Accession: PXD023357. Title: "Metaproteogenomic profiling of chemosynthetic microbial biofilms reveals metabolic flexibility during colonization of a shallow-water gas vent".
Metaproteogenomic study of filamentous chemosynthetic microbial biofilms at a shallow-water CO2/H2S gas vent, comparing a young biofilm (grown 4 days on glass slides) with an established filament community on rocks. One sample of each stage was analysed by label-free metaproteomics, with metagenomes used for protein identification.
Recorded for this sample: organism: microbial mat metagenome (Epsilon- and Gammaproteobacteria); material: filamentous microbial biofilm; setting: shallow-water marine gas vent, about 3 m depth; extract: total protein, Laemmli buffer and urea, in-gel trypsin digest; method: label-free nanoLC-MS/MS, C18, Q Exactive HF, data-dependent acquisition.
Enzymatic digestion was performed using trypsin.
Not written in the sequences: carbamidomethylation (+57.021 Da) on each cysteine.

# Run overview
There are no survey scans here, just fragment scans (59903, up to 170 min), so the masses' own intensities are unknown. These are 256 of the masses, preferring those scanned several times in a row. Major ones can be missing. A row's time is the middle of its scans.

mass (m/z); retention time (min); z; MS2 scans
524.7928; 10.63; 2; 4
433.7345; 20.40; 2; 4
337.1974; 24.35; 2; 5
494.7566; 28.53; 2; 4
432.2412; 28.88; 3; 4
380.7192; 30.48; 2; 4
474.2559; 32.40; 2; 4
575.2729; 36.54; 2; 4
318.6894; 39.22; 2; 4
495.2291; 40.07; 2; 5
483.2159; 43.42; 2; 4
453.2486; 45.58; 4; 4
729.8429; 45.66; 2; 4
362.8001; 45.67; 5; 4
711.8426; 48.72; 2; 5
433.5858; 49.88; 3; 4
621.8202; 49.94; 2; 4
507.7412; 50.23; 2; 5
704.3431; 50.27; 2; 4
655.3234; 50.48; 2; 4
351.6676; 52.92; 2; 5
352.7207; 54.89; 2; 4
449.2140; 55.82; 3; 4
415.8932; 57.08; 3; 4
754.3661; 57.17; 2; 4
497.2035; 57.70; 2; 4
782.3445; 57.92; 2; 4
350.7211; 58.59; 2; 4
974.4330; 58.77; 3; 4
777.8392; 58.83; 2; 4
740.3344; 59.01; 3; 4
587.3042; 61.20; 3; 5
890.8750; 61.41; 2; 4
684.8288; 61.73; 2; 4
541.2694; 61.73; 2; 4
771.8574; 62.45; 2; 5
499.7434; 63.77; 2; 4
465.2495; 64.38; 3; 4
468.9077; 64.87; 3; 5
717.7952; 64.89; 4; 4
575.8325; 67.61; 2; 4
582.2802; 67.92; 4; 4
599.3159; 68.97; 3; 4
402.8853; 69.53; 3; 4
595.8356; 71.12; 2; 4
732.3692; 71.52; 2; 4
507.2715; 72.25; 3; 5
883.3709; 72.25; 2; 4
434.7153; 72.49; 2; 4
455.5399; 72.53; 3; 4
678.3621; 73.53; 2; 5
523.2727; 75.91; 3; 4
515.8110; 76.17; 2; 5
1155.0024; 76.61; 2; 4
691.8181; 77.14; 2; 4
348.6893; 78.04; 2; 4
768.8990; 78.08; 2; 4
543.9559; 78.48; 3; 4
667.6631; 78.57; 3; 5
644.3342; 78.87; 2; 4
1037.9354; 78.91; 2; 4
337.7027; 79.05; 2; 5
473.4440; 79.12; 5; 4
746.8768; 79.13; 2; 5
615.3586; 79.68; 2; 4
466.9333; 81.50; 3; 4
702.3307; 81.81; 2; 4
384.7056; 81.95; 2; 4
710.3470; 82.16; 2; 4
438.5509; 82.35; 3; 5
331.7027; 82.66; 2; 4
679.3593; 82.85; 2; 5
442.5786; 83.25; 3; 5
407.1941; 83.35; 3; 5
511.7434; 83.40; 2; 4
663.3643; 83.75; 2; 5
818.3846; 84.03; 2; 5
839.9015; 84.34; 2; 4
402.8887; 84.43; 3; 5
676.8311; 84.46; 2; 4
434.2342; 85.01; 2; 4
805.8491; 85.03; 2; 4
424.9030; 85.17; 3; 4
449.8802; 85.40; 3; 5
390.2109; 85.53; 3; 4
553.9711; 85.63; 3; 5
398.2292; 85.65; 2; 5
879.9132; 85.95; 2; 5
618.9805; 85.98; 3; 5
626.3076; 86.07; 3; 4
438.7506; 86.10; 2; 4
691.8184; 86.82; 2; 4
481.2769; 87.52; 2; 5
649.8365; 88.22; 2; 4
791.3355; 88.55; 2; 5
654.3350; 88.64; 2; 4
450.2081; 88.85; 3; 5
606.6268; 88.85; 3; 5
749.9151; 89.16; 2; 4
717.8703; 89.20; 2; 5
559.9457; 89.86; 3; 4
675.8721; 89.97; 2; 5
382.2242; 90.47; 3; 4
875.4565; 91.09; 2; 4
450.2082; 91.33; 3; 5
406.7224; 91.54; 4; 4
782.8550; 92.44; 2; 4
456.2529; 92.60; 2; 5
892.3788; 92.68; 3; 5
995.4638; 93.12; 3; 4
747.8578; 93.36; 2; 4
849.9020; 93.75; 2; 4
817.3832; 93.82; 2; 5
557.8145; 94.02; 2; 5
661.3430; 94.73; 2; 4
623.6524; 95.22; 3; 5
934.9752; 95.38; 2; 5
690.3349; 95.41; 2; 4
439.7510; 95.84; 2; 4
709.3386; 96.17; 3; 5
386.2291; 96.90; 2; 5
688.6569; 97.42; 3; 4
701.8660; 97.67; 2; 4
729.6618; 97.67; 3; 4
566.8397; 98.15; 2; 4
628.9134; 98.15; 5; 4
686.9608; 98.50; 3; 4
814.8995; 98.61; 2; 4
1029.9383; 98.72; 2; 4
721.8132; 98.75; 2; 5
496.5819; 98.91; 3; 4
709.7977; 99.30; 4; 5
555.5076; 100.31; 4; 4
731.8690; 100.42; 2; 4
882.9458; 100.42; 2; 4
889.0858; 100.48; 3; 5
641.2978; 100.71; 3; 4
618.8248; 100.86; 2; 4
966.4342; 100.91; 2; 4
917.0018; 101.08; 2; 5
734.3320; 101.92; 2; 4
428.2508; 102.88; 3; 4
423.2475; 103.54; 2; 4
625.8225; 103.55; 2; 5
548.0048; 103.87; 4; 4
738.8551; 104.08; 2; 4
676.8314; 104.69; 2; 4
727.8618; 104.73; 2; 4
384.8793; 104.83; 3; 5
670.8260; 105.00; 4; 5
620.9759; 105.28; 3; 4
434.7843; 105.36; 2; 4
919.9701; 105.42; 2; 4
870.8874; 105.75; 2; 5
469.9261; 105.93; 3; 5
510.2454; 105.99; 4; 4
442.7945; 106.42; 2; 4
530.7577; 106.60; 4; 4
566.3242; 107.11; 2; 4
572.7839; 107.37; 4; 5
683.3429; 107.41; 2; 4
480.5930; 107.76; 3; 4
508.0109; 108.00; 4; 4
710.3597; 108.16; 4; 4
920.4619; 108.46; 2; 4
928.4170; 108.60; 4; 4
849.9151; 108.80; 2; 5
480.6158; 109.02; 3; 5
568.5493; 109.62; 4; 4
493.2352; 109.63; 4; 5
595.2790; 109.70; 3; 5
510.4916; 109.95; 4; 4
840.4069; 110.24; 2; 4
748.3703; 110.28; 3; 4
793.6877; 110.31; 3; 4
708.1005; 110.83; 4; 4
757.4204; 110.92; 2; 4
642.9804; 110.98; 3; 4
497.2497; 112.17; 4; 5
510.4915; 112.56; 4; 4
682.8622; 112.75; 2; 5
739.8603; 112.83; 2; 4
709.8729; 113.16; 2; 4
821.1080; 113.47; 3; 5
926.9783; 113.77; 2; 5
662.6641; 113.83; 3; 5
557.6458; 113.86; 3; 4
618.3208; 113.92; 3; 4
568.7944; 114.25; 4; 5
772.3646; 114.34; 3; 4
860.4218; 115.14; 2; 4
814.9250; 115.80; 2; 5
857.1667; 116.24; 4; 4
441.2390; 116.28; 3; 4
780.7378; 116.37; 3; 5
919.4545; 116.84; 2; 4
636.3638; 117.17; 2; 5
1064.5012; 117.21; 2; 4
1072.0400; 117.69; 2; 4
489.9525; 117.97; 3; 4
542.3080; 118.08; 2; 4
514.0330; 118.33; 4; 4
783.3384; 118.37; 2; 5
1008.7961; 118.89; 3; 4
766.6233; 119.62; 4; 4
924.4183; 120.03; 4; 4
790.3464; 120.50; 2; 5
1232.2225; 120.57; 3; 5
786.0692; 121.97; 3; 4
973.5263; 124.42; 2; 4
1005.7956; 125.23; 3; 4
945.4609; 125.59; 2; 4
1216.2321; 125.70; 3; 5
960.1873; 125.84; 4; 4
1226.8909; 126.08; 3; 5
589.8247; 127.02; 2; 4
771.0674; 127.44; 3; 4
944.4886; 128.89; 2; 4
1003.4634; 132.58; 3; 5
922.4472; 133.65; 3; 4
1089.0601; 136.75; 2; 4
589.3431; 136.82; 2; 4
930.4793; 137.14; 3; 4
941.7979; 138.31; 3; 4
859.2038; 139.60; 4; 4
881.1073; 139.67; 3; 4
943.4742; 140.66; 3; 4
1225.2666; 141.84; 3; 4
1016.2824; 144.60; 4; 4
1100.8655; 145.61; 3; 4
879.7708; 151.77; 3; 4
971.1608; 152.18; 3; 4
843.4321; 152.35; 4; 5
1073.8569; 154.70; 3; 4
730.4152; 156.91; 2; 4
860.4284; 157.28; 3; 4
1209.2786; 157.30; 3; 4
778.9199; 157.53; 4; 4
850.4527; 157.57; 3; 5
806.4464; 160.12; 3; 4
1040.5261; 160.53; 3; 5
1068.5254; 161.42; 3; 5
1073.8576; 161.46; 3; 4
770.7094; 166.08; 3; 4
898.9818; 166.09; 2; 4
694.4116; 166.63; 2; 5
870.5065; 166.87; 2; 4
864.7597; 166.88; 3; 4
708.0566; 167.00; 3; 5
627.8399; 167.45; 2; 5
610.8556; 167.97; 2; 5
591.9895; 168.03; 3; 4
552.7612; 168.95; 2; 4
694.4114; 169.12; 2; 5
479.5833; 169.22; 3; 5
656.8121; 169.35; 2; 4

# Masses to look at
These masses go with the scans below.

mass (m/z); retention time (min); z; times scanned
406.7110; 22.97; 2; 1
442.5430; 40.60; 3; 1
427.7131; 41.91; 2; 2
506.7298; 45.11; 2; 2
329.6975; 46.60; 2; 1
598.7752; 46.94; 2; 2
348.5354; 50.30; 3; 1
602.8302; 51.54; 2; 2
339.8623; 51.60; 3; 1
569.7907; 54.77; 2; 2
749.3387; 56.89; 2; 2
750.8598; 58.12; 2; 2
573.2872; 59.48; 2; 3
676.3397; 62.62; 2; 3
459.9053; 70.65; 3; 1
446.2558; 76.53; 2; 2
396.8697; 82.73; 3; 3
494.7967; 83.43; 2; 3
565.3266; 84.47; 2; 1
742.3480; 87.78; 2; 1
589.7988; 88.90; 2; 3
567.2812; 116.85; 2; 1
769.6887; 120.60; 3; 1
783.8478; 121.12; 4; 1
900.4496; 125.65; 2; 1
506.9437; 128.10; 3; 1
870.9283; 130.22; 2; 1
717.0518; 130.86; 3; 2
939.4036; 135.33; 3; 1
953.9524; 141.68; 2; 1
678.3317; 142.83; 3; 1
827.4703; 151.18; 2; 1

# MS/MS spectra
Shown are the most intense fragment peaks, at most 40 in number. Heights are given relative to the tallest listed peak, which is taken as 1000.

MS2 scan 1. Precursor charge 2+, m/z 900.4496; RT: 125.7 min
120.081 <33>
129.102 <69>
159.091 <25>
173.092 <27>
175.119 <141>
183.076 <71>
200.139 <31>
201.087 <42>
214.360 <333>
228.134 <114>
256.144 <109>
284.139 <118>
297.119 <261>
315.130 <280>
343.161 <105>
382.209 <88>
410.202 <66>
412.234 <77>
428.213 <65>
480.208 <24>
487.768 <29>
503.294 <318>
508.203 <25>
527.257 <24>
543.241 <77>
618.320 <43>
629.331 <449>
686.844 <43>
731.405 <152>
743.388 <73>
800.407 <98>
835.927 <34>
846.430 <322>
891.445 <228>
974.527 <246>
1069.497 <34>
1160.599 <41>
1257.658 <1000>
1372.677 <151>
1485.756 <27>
Call: EANLDPWKDIDNTLR [high]
Explained peaks: y1 (175.119) | y4 (503.294) | y5 (618.320) | y6 (731.405) | y7 (846.430) | y8 (974.527) | y8^2 (487.768) | y9 (1160.599) | y10 (1257.658) | y10^2 (629.331) | y11 (1372.677) | y11^2 (686.844) | y12 (1485.756) | y12^2 (743.388) | y13^2 (800.407) | y14^2 (835.927) | b2 (201.087) | b3 (315.130) | b4 (428.213) | b5 (543.241) | b9 (1069.497) | b2-18 (183.076) | b3-18 (297.119) | b4-18 (410.202) | a2 (173.092) | precursor-18^2 (891.445) | int NL-28 (200.139) | int NL (228.134) | int PW-28 (256.144) | int PW (284.139) | int NLD (343.161) | int PWK (412.234) | int DPWK (527.257) | imm. W (159.091)

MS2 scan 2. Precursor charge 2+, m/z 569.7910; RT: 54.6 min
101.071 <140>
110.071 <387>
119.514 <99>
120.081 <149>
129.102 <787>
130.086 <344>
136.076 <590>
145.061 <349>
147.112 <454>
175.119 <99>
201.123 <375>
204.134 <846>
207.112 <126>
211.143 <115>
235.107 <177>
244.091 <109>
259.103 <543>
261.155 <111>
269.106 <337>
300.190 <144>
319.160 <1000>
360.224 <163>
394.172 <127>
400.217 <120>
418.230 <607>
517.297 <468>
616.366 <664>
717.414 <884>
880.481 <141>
Call: SGNYTVVVDGK [high]
Explained peaks: y1 (147.112) | y2 (204.134) | y3 (319.160) | y4 (418.230) | y5 (517.297) | y6 (616.366) | y7 (717.414) | y8 (880.481) | b2 (145.061) | b3 (259.103) | y1-18 (129.102) | y1-17 (130.086) | y4-18 (400.217) | int TV (201.123) | int TVV (300.190) | imm. Y (136.076)

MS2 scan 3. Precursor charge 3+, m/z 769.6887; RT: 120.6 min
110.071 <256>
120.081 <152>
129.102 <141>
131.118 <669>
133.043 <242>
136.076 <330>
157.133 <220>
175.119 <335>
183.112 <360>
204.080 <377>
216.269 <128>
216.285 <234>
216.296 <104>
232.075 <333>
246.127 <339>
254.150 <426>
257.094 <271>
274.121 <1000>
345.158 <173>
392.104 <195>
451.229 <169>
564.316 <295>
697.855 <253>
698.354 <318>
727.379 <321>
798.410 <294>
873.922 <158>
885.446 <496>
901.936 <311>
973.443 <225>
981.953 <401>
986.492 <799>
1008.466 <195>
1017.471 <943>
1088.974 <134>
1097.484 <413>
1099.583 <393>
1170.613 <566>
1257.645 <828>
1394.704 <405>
Call: ICACGTSYHSALTASYLFER [high]
Explained peaks: y1 (175.119) | y3 (451.229) | y4 (564.316) | y5 (727.379) | y7 (885.446) | y8 (986.492) | y9 (1099.583) | y10 (1170.613) | y11 (1257.645) | y12 (1394.704) | y12^2 (697.855) | y16^2 (901.936) | y17^2 (981.953) | y18^2 (1017.471) | y19^2 (1097.484) | b2 (274.121) | b3 (345.158) | y17-17^2 (973.443) | y18-18^2 (1008.466) | y19-17^2 (1088.974) | a2 (246.127) | int CA-28 (204.080) | int CA (232.075) | int CAC (392.104) | imm. H (110.071) | imm. F (120.081) | imm. C(cam) (133.043) | imm. Y (136.076) | y12^2 isotope (698.354)

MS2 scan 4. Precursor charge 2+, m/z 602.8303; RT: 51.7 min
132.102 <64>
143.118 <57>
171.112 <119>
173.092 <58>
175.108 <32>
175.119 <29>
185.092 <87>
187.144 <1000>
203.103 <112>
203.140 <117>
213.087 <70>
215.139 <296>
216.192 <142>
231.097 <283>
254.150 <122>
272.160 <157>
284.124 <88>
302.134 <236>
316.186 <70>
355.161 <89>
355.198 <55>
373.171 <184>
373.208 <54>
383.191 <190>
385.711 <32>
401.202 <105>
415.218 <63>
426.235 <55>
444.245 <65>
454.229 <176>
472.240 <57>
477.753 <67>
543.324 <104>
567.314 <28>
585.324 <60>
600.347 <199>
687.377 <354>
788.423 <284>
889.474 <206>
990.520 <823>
Call: TITTTSGPGTLR [high]
Explained peaks: y1 (175.119) | y5 (543.324) | y6 (600.347) | y7 (687.377) | y8 (788.423) | y9 (889.474) | y10 (990.520) | b2 (215.139) | b3 (316.186) | y8-18^2 (385.711) | a2 (187.144) | int TT-28 (175.108) | int TT-18 (185.092) | int TT (203.103) | int GTL-18 (254.150) | int GTL (272.160)

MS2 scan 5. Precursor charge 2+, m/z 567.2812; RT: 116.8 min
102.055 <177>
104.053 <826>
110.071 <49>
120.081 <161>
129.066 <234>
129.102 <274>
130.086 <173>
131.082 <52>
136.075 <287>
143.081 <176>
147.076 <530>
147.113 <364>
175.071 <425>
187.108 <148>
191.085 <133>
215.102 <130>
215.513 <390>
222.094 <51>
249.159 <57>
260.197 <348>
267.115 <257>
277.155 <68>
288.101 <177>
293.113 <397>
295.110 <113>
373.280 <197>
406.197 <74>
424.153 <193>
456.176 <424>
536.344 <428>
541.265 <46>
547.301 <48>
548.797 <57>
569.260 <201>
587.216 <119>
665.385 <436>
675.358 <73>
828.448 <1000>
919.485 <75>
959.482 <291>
Call: SSMYEYLLK [high]
Explained peaks: y1 (147.113) | y2 (260.197) | y3 (373.280) | y4 (536.344) | y5 (665.385) | y6 (828.448) | y7 (959.482) | b2 (175.071) | y1-18 (129.102) | y1-17 (130.086) | b3-18 (288.101) | a2 (147.076) | int YL-28 (249.159) | int MY-28 (267.115) | int YL (277.155) | int YE (293.113) | int MY (295.110) | int EYL (406.197) | int MYE (424.153) | int YEY (456.176) | int YEYL (569.260) | int MYEY (587.216) | imm. E (102.055) | imm. M (104.053) | imm. Y (136.075)

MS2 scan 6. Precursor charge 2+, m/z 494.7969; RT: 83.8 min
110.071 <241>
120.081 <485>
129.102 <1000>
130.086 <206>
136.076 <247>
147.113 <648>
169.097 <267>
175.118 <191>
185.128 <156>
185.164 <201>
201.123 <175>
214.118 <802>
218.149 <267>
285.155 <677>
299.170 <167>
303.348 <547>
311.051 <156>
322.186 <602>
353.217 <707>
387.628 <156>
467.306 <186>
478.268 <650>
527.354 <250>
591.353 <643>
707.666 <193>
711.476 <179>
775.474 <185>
Call: unidentified

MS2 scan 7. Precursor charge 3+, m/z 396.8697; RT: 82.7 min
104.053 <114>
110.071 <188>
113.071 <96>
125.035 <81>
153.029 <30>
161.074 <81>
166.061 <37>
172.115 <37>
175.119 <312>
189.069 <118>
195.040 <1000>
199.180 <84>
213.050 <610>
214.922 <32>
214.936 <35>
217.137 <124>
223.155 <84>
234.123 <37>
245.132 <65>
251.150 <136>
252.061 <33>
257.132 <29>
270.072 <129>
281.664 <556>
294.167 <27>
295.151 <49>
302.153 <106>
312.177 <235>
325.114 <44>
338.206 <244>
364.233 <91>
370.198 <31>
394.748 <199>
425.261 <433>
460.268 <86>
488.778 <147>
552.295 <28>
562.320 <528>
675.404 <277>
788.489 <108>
Call: DN[-17.0265]GMLLHIHR [medium]
Explained peaks: y1 (175.119) | y2 (312.177) | y3 (425.261) | y4 (562.320) | y4^2 (281.664) | y5 (675.404) | y5^2 (338.206) | y6 (788.489) | y6^2 (394.748) | y7^2 (460.268) | y8^2 (488.778) | b2 (213.050) | b3 (270.072) | y2-18 (294.167) | y2-17 (295.151) | b2-18 (195.040) | b3-18 (252.061) | int GM-28 (161.074) | int GM (189.069) | int ML-28 (217.137) | int LH-28 (223.155) | int ML (245.132) | int LH (251.150) | int GML (302.153) | int LLH (364.233) | imm. M (104.053) | imm. H (110.071)

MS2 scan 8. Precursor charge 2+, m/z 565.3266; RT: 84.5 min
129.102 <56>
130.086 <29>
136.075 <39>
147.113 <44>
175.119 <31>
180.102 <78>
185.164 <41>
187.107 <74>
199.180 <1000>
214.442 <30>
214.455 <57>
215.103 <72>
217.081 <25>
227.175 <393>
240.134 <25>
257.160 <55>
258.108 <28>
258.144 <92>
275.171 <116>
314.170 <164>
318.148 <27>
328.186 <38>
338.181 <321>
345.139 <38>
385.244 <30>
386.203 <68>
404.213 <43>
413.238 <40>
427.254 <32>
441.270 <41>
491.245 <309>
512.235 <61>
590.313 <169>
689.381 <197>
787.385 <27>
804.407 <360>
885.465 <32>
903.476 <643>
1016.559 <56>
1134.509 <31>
Call: LLVDVVSEQK [high]
Explained peaks: y1 (147.113) | y2 (275.171) | y3 (404.213) | y4 (491.245) | y5 (590.313) | y6 (689.381) | y7 (804.407) | y8 (903.476) | y9 (1016.559) | b2 (227.175) | b4 (441.270) | y1-18 (129.102) | y1-17 (130.086) | y2-18 (257.160) | y2-17 (258.144) | y3-18 (386.203) | y7-17 (787.385) | y8-18 (885.465) | a2 (199.180) | int VS (187.107) | int VD (215.103) | int SE (217.081) | int EQ (258.108) | int VDV (314.170) | int LVD (328.186) | int SEQ (345.139) | int VDVV (413.238) | int LVDV (427.254)

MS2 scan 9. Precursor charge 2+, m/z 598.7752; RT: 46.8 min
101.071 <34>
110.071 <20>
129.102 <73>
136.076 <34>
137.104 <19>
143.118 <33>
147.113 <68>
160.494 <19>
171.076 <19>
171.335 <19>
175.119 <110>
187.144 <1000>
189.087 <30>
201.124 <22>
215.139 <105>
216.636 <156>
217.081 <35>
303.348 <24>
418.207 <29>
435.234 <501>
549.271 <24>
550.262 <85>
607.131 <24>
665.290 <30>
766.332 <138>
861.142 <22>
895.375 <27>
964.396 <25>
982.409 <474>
Call: TISETDDPYR [high]
Explained peaks: y1 (175.119) | y3 (435.234) | y4 (550.262) | y5 (665.290) | y6 (766.332) | y7 (895.375) | y8 (982.409) | b2 (215.139) | y3-17 (418.207) | y8-18 (964.396) | a2 (187.144) | int SE-28 (189.087) | int IS (201.124) | int SE (217.081) | imm. Y (136.076)

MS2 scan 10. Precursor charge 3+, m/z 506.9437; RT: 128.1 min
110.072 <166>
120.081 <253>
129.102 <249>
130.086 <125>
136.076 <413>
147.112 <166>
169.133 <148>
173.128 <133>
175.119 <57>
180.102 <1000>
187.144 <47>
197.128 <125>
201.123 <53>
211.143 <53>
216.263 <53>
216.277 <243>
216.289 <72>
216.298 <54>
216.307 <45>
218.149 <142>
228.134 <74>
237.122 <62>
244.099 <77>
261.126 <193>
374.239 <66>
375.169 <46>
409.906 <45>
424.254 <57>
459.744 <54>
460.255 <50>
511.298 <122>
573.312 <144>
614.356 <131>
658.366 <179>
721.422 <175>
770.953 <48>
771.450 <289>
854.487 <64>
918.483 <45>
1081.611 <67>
Call: LM[+15.9949]IGGLM[+15.9949]LFHGVAK [high]
Explained peaks: y1 (147.112) | y2 (218.149) | y4 (374.239) | y5 (511.298) | y6 (658.366) | y7 (771.450) | y8 (918.483) | y8^2 (459.744) | y11^2 (573.312) | b2 (261.126) | y1-18 (129.102) | y1-17 (130.086) | y2-17 (201.123) | y8-64 (854.487) | y11-64 (1081.611) | b2-64 (197.128) | b5-64 (424.254) | int IGG (228.134) | int M[+15.9949]IGG (375.169) | imm. H (110.072) | imm. F (120.081)

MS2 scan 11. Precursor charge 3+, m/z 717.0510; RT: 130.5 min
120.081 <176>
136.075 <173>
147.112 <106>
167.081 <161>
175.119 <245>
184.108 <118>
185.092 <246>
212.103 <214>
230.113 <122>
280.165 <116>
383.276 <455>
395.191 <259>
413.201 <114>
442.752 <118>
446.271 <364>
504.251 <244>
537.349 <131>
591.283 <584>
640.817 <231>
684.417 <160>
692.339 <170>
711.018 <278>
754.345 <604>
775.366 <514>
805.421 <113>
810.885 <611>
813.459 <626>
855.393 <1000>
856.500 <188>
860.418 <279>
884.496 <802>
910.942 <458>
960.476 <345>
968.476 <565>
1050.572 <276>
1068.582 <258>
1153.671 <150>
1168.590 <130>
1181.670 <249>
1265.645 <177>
Call: RLIPGFEAPSILTYSSQNR [high]
Explained peaks: y1 (175.119) | y4 (504.251) | y5 (591.283) | y6 (754.345) | y7 (855.393) | y8 (968.476) | y10 (1168.590) | y11 (1265.645) | b3 (383.276) | b5 (537.349) | b6 (684.417) | b7 (813.459) | b8 (884.496) | b8^2 (442.752) | b10 (1068.582) | b11 (1181.670) | b10-18 (1050.572) | a8 (856.500) | a11 (1153.671) | int PS-18 (167.081) | int PS (185.092) | imm. F (120.081) | imm. Y (136.075)

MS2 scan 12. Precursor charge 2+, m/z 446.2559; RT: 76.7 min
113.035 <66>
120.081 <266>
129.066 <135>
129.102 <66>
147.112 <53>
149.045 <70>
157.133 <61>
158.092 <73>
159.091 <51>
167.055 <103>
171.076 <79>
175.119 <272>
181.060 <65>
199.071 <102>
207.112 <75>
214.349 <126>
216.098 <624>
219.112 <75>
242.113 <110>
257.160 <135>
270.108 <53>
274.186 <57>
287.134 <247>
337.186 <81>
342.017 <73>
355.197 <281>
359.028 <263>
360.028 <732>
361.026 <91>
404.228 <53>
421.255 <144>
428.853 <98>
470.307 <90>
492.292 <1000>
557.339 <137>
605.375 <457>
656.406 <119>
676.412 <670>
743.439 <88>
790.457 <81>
Call: TNAIAFVR [high]
Explained peaks: y1 (175.119) | y2 (274.186) | y3 (421.255) | y4 (492.292) | y5 (605.375) | y6 (676.412) | y7 (790.457) | b2 (216.098) | b3 (287.134) | y1-17 (158.092) | y2-17 (257.160) | y3-17 (404.228) | b2-17 (199.071) | b3-17 (270.108) | int AF (219.112) | imm. F (120.081)

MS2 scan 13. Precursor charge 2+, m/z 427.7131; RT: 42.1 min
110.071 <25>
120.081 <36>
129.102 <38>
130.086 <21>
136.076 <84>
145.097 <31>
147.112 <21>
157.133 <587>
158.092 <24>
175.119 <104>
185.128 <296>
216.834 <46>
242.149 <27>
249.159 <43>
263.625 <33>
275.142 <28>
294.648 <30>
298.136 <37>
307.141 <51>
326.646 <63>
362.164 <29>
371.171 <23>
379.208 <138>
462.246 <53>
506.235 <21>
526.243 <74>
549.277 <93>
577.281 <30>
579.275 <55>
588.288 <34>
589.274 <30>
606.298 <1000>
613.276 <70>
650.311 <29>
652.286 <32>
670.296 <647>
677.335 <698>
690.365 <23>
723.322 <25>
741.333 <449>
Call: LAGSM[+15.9949]GFR [high]
Explained peaks: y1 (175.119) | y3 (379.208) | y4 (526.243) | y4^2 (263.625) | y5 (613.276) | y5^2 (307.141) | y6 (670.296) | y7 (741.333) | y7^2 (371.171) | b2 (185.128) | b3 (242.149) | y1-17 (158.092) | y4-64 (462.246) | y5-64 (549.277) | y5-64^2 (275.142) | y5-18^2 (298.136) | y6-64 (606.298) | y6-18 (652.286) | y6-18^2 (326.646) | y7-64 (677.335) | y7-18 (723.322) | y7-18^2 (362.164) | a2 (157.133) | imm. F (120.081)

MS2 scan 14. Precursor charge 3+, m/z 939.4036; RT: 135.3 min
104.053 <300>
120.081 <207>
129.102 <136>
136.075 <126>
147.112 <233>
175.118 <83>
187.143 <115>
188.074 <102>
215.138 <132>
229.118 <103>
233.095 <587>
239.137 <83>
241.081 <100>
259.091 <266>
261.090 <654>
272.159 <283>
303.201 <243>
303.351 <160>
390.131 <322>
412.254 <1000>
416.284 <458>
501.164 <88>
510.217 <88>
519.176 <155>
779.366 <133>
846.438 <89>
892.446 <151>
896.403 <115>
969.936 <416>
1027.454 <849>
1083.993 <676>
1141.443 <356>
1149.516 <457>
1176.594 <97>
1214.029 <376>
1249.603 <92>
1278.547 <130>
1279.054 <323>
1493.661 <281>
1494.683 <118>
Call: MEEEMIDFDDEEREEMLNDLGVK [fairly high]
Explained peaks: y1 (147.112) | y3 (303.201) | y4 (416.284) | y15^2 (896.403) | y16^2 (969.936) | y17^2 (1027.454) | y18^2 (1083.993) | y19^2 (1149.516) | y20^2 (1214.029) | y21^2 (1278.547) | b2 (261.090) | b3 (390.131) | b4 (519.176) | y1-18 (129.102) | b4-18 (501.164) | a2 (233.095) | int ID (229.118) | int EE-18 (241.081) | int EE (259.091) | imm. M (104.053) | imm. F (120.081) | y21^2 isotope (1279.054)

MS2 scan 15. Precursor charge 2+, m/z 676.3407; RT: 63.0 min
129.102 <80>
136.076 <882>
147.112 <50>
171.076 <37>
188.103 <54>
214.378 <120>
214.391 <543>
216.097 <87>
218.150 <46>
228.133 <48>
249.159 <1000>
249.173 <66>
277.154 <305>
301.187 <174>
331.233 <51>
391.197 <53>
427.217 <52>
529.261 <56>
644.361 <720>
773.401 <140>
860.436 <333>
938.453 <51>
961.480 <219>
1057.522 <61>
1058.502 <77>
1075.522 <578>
Call: YLNTSEPSELAK [high]
Explained peaks: y1 (147.112) | y2 (218.150) | y3 (331.233) | y6 (644.361) | y7 (773.401) | y8 (860.436) | y9 (961.480) | y10 (1075.522) | b2 (277.154) | b3 (391.197) | y1-18 (129.102) | y10-18 (1057.522) | y10-17 (1058.502) | y10-18^2 (529.261) | a2 (249.159) | int NT-28 (188.103) | int NT (216.097) | int LN (228.133) | int PSEL (427.217) | imm. Y (136.076)

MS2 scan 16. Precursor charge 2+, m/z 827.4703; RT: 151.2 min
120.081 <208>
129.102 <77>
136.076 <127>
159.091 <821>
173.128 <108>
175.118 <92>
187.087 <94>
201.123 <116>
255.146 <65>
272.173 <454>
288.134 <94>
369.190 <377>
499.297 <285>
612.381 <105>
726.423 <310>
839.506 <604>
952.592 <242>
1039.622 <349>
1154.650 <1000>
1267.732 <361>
Call: unknown

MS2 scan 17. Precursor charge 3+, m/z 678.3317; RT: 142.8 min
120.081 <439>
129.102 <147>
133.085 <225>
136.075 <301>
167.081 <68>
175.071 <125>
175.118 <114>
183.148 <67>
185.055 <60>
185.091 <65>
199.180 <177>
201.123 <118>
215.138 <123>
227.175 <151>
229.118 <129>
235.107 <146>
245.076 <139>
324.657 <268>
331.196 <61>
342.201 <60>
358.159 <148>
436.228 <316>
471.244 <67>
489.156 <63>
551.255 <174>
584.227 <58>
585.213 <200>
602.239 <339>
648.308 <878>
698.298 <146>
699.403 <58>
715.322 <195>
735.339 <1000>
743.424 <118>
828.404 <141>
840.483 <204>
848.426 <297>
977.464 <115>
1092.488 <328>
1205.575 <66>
Call: DSN[+0.9840]GNIILIDELSPDNFR [fairly high]; else DSNGN[+0.9840]IILIDELSPDNFR [very low]
Explained peaks (top candidate): y1 (175.118) | y3 (436.228) | y4 (551.255) | y5 (648.308) | y5^2 (324.657) | y6 (735.339) | y7 (848.426) | y8 (977.464) | y9 (1092.488) | y10 (1205.575) | b5 (489.156) | b6 (602.239) | b7 (715.322) | b8 (828.404) | b2-18 (185.055) | b6-18 (584.227) | b6-17 (585.213) | b7-17 (698.298) | a2 (175.071) | int SP-18 (167.081) | int SP (185.091) | int II-28 (199.180) | int LS (201.123) | int II (227.175) | int ID (229.118) | int DE (245.076) | int LID (342.201) | int IDE (358.159) | int LIDE (471.244) | imm. F (120.081)

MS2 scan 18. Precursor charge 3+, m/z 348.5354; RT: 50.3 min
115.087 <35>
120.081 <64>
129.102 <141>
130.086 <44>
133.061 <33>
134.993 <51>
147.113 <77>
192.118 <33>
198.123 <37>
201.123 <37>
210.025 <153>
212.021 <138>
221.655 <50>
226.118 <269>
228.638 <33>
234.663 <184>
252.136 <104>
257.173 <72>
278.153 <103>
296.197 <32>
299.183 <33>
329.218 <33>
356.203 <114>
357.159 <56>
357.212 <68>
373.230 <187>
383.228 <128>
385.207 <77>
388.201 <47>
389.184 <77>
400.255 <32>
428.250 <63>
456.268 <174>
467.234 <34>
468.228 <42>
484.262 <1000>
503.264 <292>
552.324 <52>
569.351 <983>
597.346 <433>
Call: LKDLAPQMK [fairly high]
Explained peaks: y1 (147.113) | y2 (278.153) | y4 (503.264) | y4^2 (252.136) | b3 (357.212) | y1-18 (129.102) | y1-17 (130.086) | y3-18 (388.201) | y3-17 (389.184) | a3 (329.218)

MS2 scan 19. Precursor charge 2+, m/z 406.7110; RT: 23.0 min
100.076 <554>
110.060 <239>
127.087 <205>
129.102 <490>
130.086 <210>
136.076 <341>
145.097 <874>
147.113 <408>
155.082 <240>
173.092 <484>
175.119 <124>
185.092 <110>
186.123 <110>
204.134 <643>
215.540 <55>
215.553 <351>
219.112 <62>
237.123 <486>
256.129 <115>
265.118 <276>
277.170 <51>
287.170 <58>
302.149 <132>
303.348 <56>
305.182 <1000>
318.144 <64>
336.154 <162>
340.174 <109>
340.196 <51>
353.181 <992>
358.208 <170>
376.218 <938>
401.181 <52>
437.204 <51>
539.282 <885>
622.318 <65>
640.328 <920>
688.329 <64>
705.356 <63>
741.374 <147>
Call: ATTYATGK [high]
Explained peaks: y1 (147.113) | y2 (204.134) | y3 (305.182) | y4 (376.218) | y5 (539.282) | y6 (640.328) | y7 (741.374) | b2 (173.092) | b4 (437.204) | y1-18 (129.102) | y1-17 (130.086) | y2-18 (186.123) | y3-18 (287.170) | y4-18 (358.208) | y6-18 (622.318) | b2-18 (155.082) | b3-18 (256.129) | a2 (145.097) | int TY-28 (237.123) | int TY (265.118) | int TYA-18 (318.144) | int TYA (336.154) | imm. Y (136.076)

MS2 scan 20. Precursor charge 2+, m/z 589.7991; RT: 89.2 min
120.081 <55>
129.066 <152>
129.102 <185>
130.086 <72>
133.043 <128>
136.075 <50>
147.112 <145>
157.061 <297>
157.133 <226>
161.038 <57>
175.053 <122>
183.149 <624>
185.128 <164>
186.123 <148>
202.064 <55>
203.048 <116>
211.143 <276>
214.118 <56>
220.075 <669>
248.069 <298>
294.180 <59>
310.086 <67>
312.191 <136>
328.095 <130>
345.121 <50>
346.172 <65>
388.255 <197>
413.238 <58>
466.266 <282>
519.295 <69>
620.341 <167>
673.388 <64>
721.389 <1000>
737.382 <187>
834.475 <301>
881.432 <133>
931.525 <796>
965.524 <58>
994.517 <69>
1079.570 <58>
Call: CSPITTMAGIK [high]
Explained peaks: y1 (147.112) | y4 (388.255) | y5 (519.295) | y6 (620.341) | y7 (721.389) | y8 (834.475) | y9 (931.525) | y9^2 (466.266) | b2 (248.069) | b3 (345.121) | y1-18 (129.102) | y1-17 (130.086) | a1 (133.043) | a2 (220.075) | int AG (129.066) | int PI-28 (183.149) | int PI (211.143) | int PIT-18 (294.180) | int PIT (312.191) | int PITT (413.238)

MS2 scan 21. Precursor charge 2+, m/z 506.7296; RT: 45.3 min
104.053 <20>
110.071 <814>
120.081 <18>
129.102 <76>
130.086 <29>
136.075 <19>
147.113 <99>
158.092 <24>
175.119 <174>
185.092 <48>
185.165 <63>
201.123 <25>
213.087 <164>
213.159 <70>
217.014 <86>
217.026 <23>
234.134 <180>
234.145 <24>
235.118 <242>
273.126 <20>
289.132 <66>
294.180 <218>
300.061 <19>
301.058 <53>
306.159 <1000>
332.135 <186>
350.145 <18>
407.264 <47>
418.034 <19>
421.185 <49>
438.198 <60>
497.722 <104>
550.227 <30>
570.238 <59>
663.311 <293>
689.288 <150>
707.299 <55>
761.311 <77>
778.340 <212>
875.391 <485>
Call: HPDIEDMR [high]
Explained peaks: y1 (175.119) | y2 (306.159) | y3 (421.185) | y4 (550.227) | y5 (663.311) | y6 (778.340) | y7 (875.391) | y7^2 (438.198) | b2 (235.118) | b3 (350.145) | b6 (707.299) | y1-17 (158.092) | y2-17 (289.132) | y6-17 (761.311) | b3-18 (332.135) | b6-18 (689.288) | precursor-18^2 (497.722) | int PD-28 (185.092) | int PD (213.087) | int PDIED (570.238) | imm. M (104.053) | imm. H (110.071)

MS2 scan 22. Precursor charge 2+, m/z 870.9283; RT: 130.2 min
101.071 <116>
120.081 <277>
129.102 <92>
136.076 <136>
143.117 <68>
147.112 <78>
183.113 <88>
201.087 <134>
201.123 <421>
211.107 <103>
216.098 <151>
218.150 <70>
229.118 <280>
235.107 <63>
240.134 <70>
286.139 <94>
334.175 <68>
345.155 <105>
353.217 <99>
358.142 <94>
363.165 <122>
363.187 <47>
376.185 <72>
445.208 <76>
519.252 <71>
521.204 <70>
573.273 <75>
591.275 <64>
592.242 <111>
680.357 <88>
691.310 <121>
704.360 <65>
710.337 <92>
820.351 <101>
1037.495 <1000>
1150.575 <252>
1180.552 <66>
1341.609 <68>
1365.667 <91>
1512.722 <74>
Call: EVFSQLPMEYAVEAK [high]
Explained peaks: y1 (147.112) | y2 (218.150) | y6 (680.357) | y9 (1037.495) | y9^2 (519.252) | y10 (1150.575) | y12 (1365.667) | b2 (229.118) | b3 (376.185) | b5 (591.275) | b6 (704.360) | y1-18 (129.102) | b2-18 (211.107) | b4-18 (445.208) | a2 (201.123) | int EA (201.087) | int SQ (216.098) | int FS (235.107) | int VFS (334.175) | int FSQ-18 (345.155) | int PME (358.142) | int FSQ (363.165) | int PMEY (521.204) | int PMEYA (592.242) | int PMEYAV (691.310) | imm. Q (101.071) | imm. F (120.081) | imm. Y (136.076)

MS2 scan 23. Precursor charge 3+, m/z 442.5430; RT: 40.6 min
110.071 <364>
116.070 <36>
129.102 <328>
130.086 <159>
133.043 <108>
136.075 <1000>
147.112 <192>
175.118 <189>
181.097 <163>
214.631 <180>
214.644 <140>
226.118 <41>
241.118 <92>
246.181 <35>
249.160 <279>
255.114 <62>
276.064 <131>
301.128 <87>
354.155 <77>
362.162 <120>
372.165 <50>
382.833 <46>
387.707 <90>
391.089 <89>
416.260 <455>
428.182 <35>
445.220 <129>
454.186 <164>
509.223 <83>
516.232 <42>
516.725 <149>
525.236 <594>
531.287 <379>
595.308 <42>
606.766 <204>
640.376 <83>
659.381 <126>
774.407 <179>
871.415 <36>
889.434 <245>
Call: LYCDDKDGAIR [high]
Explained peaks: y1 (175.118) | y4 (416.260) | y5 (531.287) | y6 (659.381) | y7 (774.407) | y7^2 (387.707) | y8 (889.434) | y8^2 (445.220) | y9^2 (525.236) | y10^2 (606.766) | y8-18 (871.415) | y9-18^2 (516.232) | y9-17^2 (516.725) | a2 (249.160) | int CD (276.064) | int CDD (391.089) | imm. C(cam) (133.043) | imm. Y (136.075)

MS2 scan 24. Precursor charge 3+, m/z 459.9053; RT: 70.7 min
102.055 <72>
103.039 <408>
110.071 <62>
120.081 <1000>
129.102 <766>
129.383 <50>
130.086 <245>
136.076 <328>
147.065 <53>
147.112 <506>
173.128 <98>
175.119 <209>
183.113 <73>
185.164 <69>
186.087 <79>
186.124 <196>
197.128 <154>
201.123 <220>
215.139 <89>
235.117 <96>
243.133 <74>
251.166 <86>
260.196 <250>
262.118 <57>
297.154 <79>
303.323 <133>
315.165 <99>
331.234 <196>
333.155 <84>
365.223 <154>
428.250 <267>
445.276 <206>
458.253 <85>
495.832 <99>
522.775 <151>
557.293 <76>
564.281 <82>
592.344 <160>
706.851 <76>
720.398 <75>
Call: GKELEDNFNAIK [high]
Explained peaks: y1 (147.112) | y2 (260.196) | y3 (331.234) | y4 (445.276) | y5 (592.344) | b2 (186.124) | b3 (315.165) | b4 (428.250) | b5 (557.293) | y1-18 (129.102) | y1-17 (130.086) | b3-18 (297.154) | int NA (186.087) | int EL-28 (215.139) | int EL (243.133) | int NF (262.118) | int FNA (333.155) | imm. E (102.055) | imm. F (120.081)

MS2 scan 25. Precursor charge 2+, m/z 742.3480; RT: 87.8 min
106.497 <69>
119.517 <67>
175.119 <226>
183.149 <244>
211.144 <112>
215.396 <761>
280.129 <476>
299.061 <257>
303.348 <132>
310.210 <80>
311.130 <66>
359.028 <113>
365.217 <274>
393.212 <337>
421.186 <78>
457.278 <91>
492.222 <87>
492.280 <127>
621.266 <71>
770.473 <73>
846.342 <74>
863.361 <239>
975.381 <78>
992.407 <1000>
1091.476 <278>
Call: [-17.0265]-QAPLVEQNEAMDR [high]
Explained peaks: y1 (175.119) | y3 (421.186) | y4 (492.222) | y5 (621.266) | y7 (863.361) | y8 (992.407) | y9 (1091.476) | b3 (280.129) | b4 (393.212) | b5 (492.280) | y7-17 (846.342) | y8-17 (975.381) | a4 (365.217) | int PL-28 (183.149) | int PL (211.144) | int PLV (310.210)

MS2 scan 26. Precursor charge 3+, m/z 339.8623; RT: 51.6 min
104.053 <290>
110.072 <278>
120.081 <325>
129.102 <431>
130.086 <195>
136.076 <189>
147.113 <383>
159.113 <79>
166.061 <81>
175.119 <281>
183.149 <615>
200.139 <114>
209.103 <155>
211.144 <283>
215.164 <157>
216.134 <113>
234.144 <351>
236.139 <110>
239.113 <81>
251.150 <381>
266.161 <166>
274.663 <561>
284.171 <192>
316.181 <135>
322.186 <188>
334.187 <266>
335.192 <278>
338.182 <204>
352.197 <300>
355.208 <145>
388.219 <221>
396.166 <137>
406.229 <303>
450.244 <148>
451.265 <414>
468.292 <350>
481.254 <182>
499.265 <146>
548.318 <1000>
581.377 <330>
Call: IHTFIATSK [high]
Explained peaks: y1 (147.113) | y2 (234.144) | y3 (335.192) | y4 (406.229) | b2 (251.150) | b3 (352.197) | b4 (499.265) | y1-18 (129.102) | y1-17 (130.086) | y2-18 (216.134) | y4-18 (388.219) | b4-18 (481.254) | precursor-17^3 (334.187) | imm. H (110.072) | imm. F (120.081)

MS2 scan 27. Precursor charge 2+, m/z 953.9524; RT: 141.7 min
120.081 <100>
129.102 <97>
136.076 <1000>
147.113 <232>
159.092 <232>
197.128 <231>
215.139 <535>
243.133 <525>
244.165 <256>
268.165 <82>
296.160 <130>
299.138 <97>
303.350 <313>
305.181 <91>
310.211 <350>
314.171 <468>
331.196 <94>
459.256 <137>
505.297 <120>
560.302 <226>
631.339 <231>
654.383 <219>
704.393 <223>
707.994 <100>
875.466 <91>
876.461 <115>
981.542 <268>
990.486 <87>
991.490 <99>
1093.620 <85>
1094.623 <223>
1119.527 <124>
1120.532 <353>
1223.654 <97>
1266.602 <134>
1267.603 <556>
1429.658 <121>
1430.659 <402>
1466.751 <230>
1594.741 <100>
Call: ELAYYFEDMLATGASPK isolated at M+1 [high]
Explained peaks: y1 (147.113) | y2 (244.165) | y3 (331.196) | y5 (459.256) | y6 (560.302) | y7 (631.339) | y9 (875.466) | y10 (990.486) | y11 (1119.527) | y12 (1266.602) | y13 (1429.658) | b2 (243.133) | b3 (314.171) | y1-18 (129.102) | b3-18 (296.160) | a2 (215.139) | imm. F (120.081) | imm. Y (136.076) | y10 isotope (991.490) | y11 isotope (1120.532) | y12 isotope (1267.603) | y13 isotope (1430.659)

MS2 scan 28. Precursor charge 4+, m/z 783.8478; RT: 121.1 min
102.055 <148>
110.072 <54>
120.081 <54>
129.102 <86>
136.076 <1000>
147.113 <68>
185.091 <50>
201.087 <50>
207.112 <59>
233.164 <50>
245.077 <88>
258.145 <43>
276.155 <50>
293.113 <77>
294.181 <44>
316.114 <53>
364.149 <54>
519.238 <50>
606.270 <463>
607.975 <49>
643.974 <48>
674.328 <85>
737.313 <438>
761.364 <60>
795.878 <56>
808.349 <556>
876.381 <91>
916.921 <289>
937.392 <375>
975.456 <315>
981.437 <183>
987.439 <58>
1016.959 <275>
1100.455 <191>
Call: FIEHFSDVKIEDEGADEAYEAMSNEEK [high]
Explained peaks: y1 (147.113) | y2 (276.155) | y4 (519.238) | y5 (606.270) | y6 (737.313) | y7 (808.349) | y8 (937.392) | y9 (1100.455) | b5 (674.328) | b6 (761.364) | b7 (876.381) | b8 (975.456) | b16^2 (916.921) | b17^2 (981.437) | b18^2 (1016.959) | y1-18 (129.102) | y2-18 (258.145) | a2 (233.164) | int EA (201.087) | int ED (245.077) | int YE (293.113) | int ADE (316.114) | int EAY (364.149) | imm. E (102.055) | imm. H (110.072) | imm. F (120.081) | imm. Y (136.076)

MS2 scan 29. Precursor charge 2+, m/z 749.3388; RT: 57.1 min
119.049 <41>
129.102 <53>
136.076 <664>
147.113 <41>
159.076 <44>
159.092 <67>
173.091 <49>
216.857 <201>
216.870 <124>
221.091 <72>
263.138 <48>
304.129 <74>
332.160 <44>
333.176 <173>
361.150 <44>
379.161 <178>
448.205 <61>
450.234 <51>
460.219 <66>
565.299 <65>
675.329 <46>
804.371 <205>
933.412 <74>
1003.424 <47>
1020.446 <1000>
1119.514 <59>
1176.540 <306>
Call: unknown

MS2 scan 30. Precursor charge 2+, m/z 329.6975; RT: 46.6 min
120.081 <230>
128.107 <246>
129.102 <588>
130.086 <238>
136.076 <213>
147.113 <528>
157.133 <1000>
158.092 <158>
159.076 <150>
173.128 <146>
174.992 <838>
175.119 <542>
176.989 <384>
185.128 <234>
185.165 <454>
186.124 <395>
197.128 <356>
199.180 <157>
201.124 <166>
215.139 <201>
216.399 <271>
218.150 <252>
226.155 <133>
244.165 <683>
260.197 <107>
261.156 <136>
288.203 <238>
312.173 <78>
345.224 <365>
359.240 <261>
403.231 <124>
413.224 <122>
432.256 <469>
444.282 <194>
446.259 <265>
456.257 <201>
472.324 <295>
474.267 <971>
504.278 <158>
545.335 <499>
Call: none found

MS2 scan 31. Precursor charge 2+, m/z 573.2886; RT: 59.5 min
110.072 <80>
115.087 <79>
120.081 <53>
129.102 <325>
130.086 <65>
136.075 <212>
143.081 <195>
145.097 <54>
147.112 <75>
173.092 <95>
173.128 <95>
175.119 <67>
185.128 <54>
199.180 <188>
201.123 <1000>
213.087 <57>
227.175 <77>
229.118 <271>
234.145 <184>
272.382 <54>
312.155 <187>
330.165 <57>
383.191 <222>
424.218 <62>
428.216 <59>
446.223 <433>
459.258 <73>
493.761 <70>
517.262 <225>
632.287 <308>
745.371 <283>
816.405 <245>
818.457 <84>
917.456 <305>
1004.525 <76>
Call: DITAIDAPDSK [high]
Explained peaks: y1 (147.112) | y2 (234.145) | y4 (446.223) | y5 (517.262) | y6 (632.287) | y7 (745.371) | y8 (816.405) | y9 (917.456) | b2 (229.118) | b3 (330.165) | y1-18 (129.102) | y1-17 (130.086) | y4-18 (428.216) | b3-18 (312.155) | b4-18 (383.191) | a2 (201.123) | int TA-28 (145.097) | int TA (173.092) | int AI (185.128) | int PD (213.087)

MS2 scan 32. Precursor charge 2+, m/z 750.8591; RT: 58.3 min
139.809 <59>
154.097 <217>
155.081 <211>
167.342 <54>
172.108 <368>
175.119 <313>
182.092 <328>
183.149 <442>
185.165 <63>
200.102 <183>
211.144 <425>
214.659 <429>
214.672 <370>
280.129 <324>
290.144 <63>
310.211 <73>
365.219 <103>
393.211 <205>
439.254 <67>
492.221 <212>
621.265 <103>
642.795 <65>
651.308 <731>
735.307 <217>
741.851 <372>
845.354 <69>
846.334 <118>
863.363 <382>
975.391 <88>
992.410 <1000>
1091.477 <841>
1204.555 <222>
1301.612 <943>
Relative to scan 25, this peptide measures about 17.02 Da heavier. Shared peaks include scan 25's y1, y4, y5, y7, y8 and y9.
Call: QAPLVEQNEAMDR [high]
Explained peaks: y1 (175.119) | y2 (290.144) | y4 (492.221) | y5 (621.265) | y6 (735.307) | y7 (863.363) | y8 (992.410) | y9 (1091.477) | y10 (1204.555) | y11 (1301.612) | y11^2 (651.308) | b2 (200.102) | y7-18 (845.354) | y7-17 (846.334) | y8-17 (975.391) | y11-17^2 (642.795) | b2-18 (182.092) | b3-17 (280.129) | b4-17 (393.211) | a2 (172.108) | precursor-18^2 (741.851) | int PL-28 (183.149) | int PL (211.144) | int PLV (310.211) | int PLVE (439.254)

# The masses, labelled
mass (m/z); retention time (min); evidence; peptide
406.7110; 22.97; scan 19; ATTYATGK
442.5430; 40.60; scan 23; LYCDDKDGAIR
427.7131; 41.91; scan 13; LAGSM[+15.9949]GFR
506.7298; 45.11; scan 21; HPDIEDMR
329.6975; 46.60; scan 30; unassigned
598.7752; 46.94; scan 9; TISETDDPYR
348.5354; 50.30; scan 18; LKDLAPQMK
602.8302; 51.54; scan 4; TITTTSGPGTLR
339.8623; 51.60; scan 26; IHTFIATSK
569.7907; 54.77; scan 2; SGNYTVVVDGK
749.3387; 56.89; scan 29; unassigned
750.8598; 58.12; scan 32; QAPLVEQNEAMDR
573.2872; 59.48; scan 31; DITAIDAPDSK
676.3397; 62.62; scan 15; YLNTSEPSELAK
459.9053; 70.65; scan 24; GKELEDNFNAIK
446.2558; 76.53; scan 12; TNAIAFVR
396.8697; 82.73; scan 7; DN[-17.0265]GMLLHIHR (uncertain)
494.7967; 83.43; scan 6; unassigned
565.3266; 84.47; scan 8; LLVDVVSEQK
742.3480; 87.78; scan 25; [-17.0265]-QAPLVEQNEAMDR
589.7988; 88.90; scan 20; CSPITTMAGIK
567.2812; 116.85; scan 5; SSMYEYLLK
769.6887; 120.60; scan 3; ICACGTSYHSALTASYLFER
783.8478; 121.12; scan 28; FIEHFSDVKIEDEGADEAYEAMSNEEK
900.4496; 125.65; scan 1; EANLDPWKDIDNTLR
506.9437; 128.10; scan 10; LM[+15.9949]IGGLM[+15.9949]LFHGVAK
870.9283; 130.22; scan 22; EVFSQLPMEYAVEAK
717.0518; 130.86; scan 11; RLIPGFEAPSILTYSSQNR
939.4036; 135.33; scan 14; MEEEMIDFDDEEREEMLNDLGVK
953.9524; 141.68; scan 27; ELAYYFEDMLATGASPK isolated at M+1
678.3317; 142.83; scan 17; DSN[+0.9840]GNIILIDELSPDNFR (site uncertain)
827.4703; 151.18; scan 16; unassigned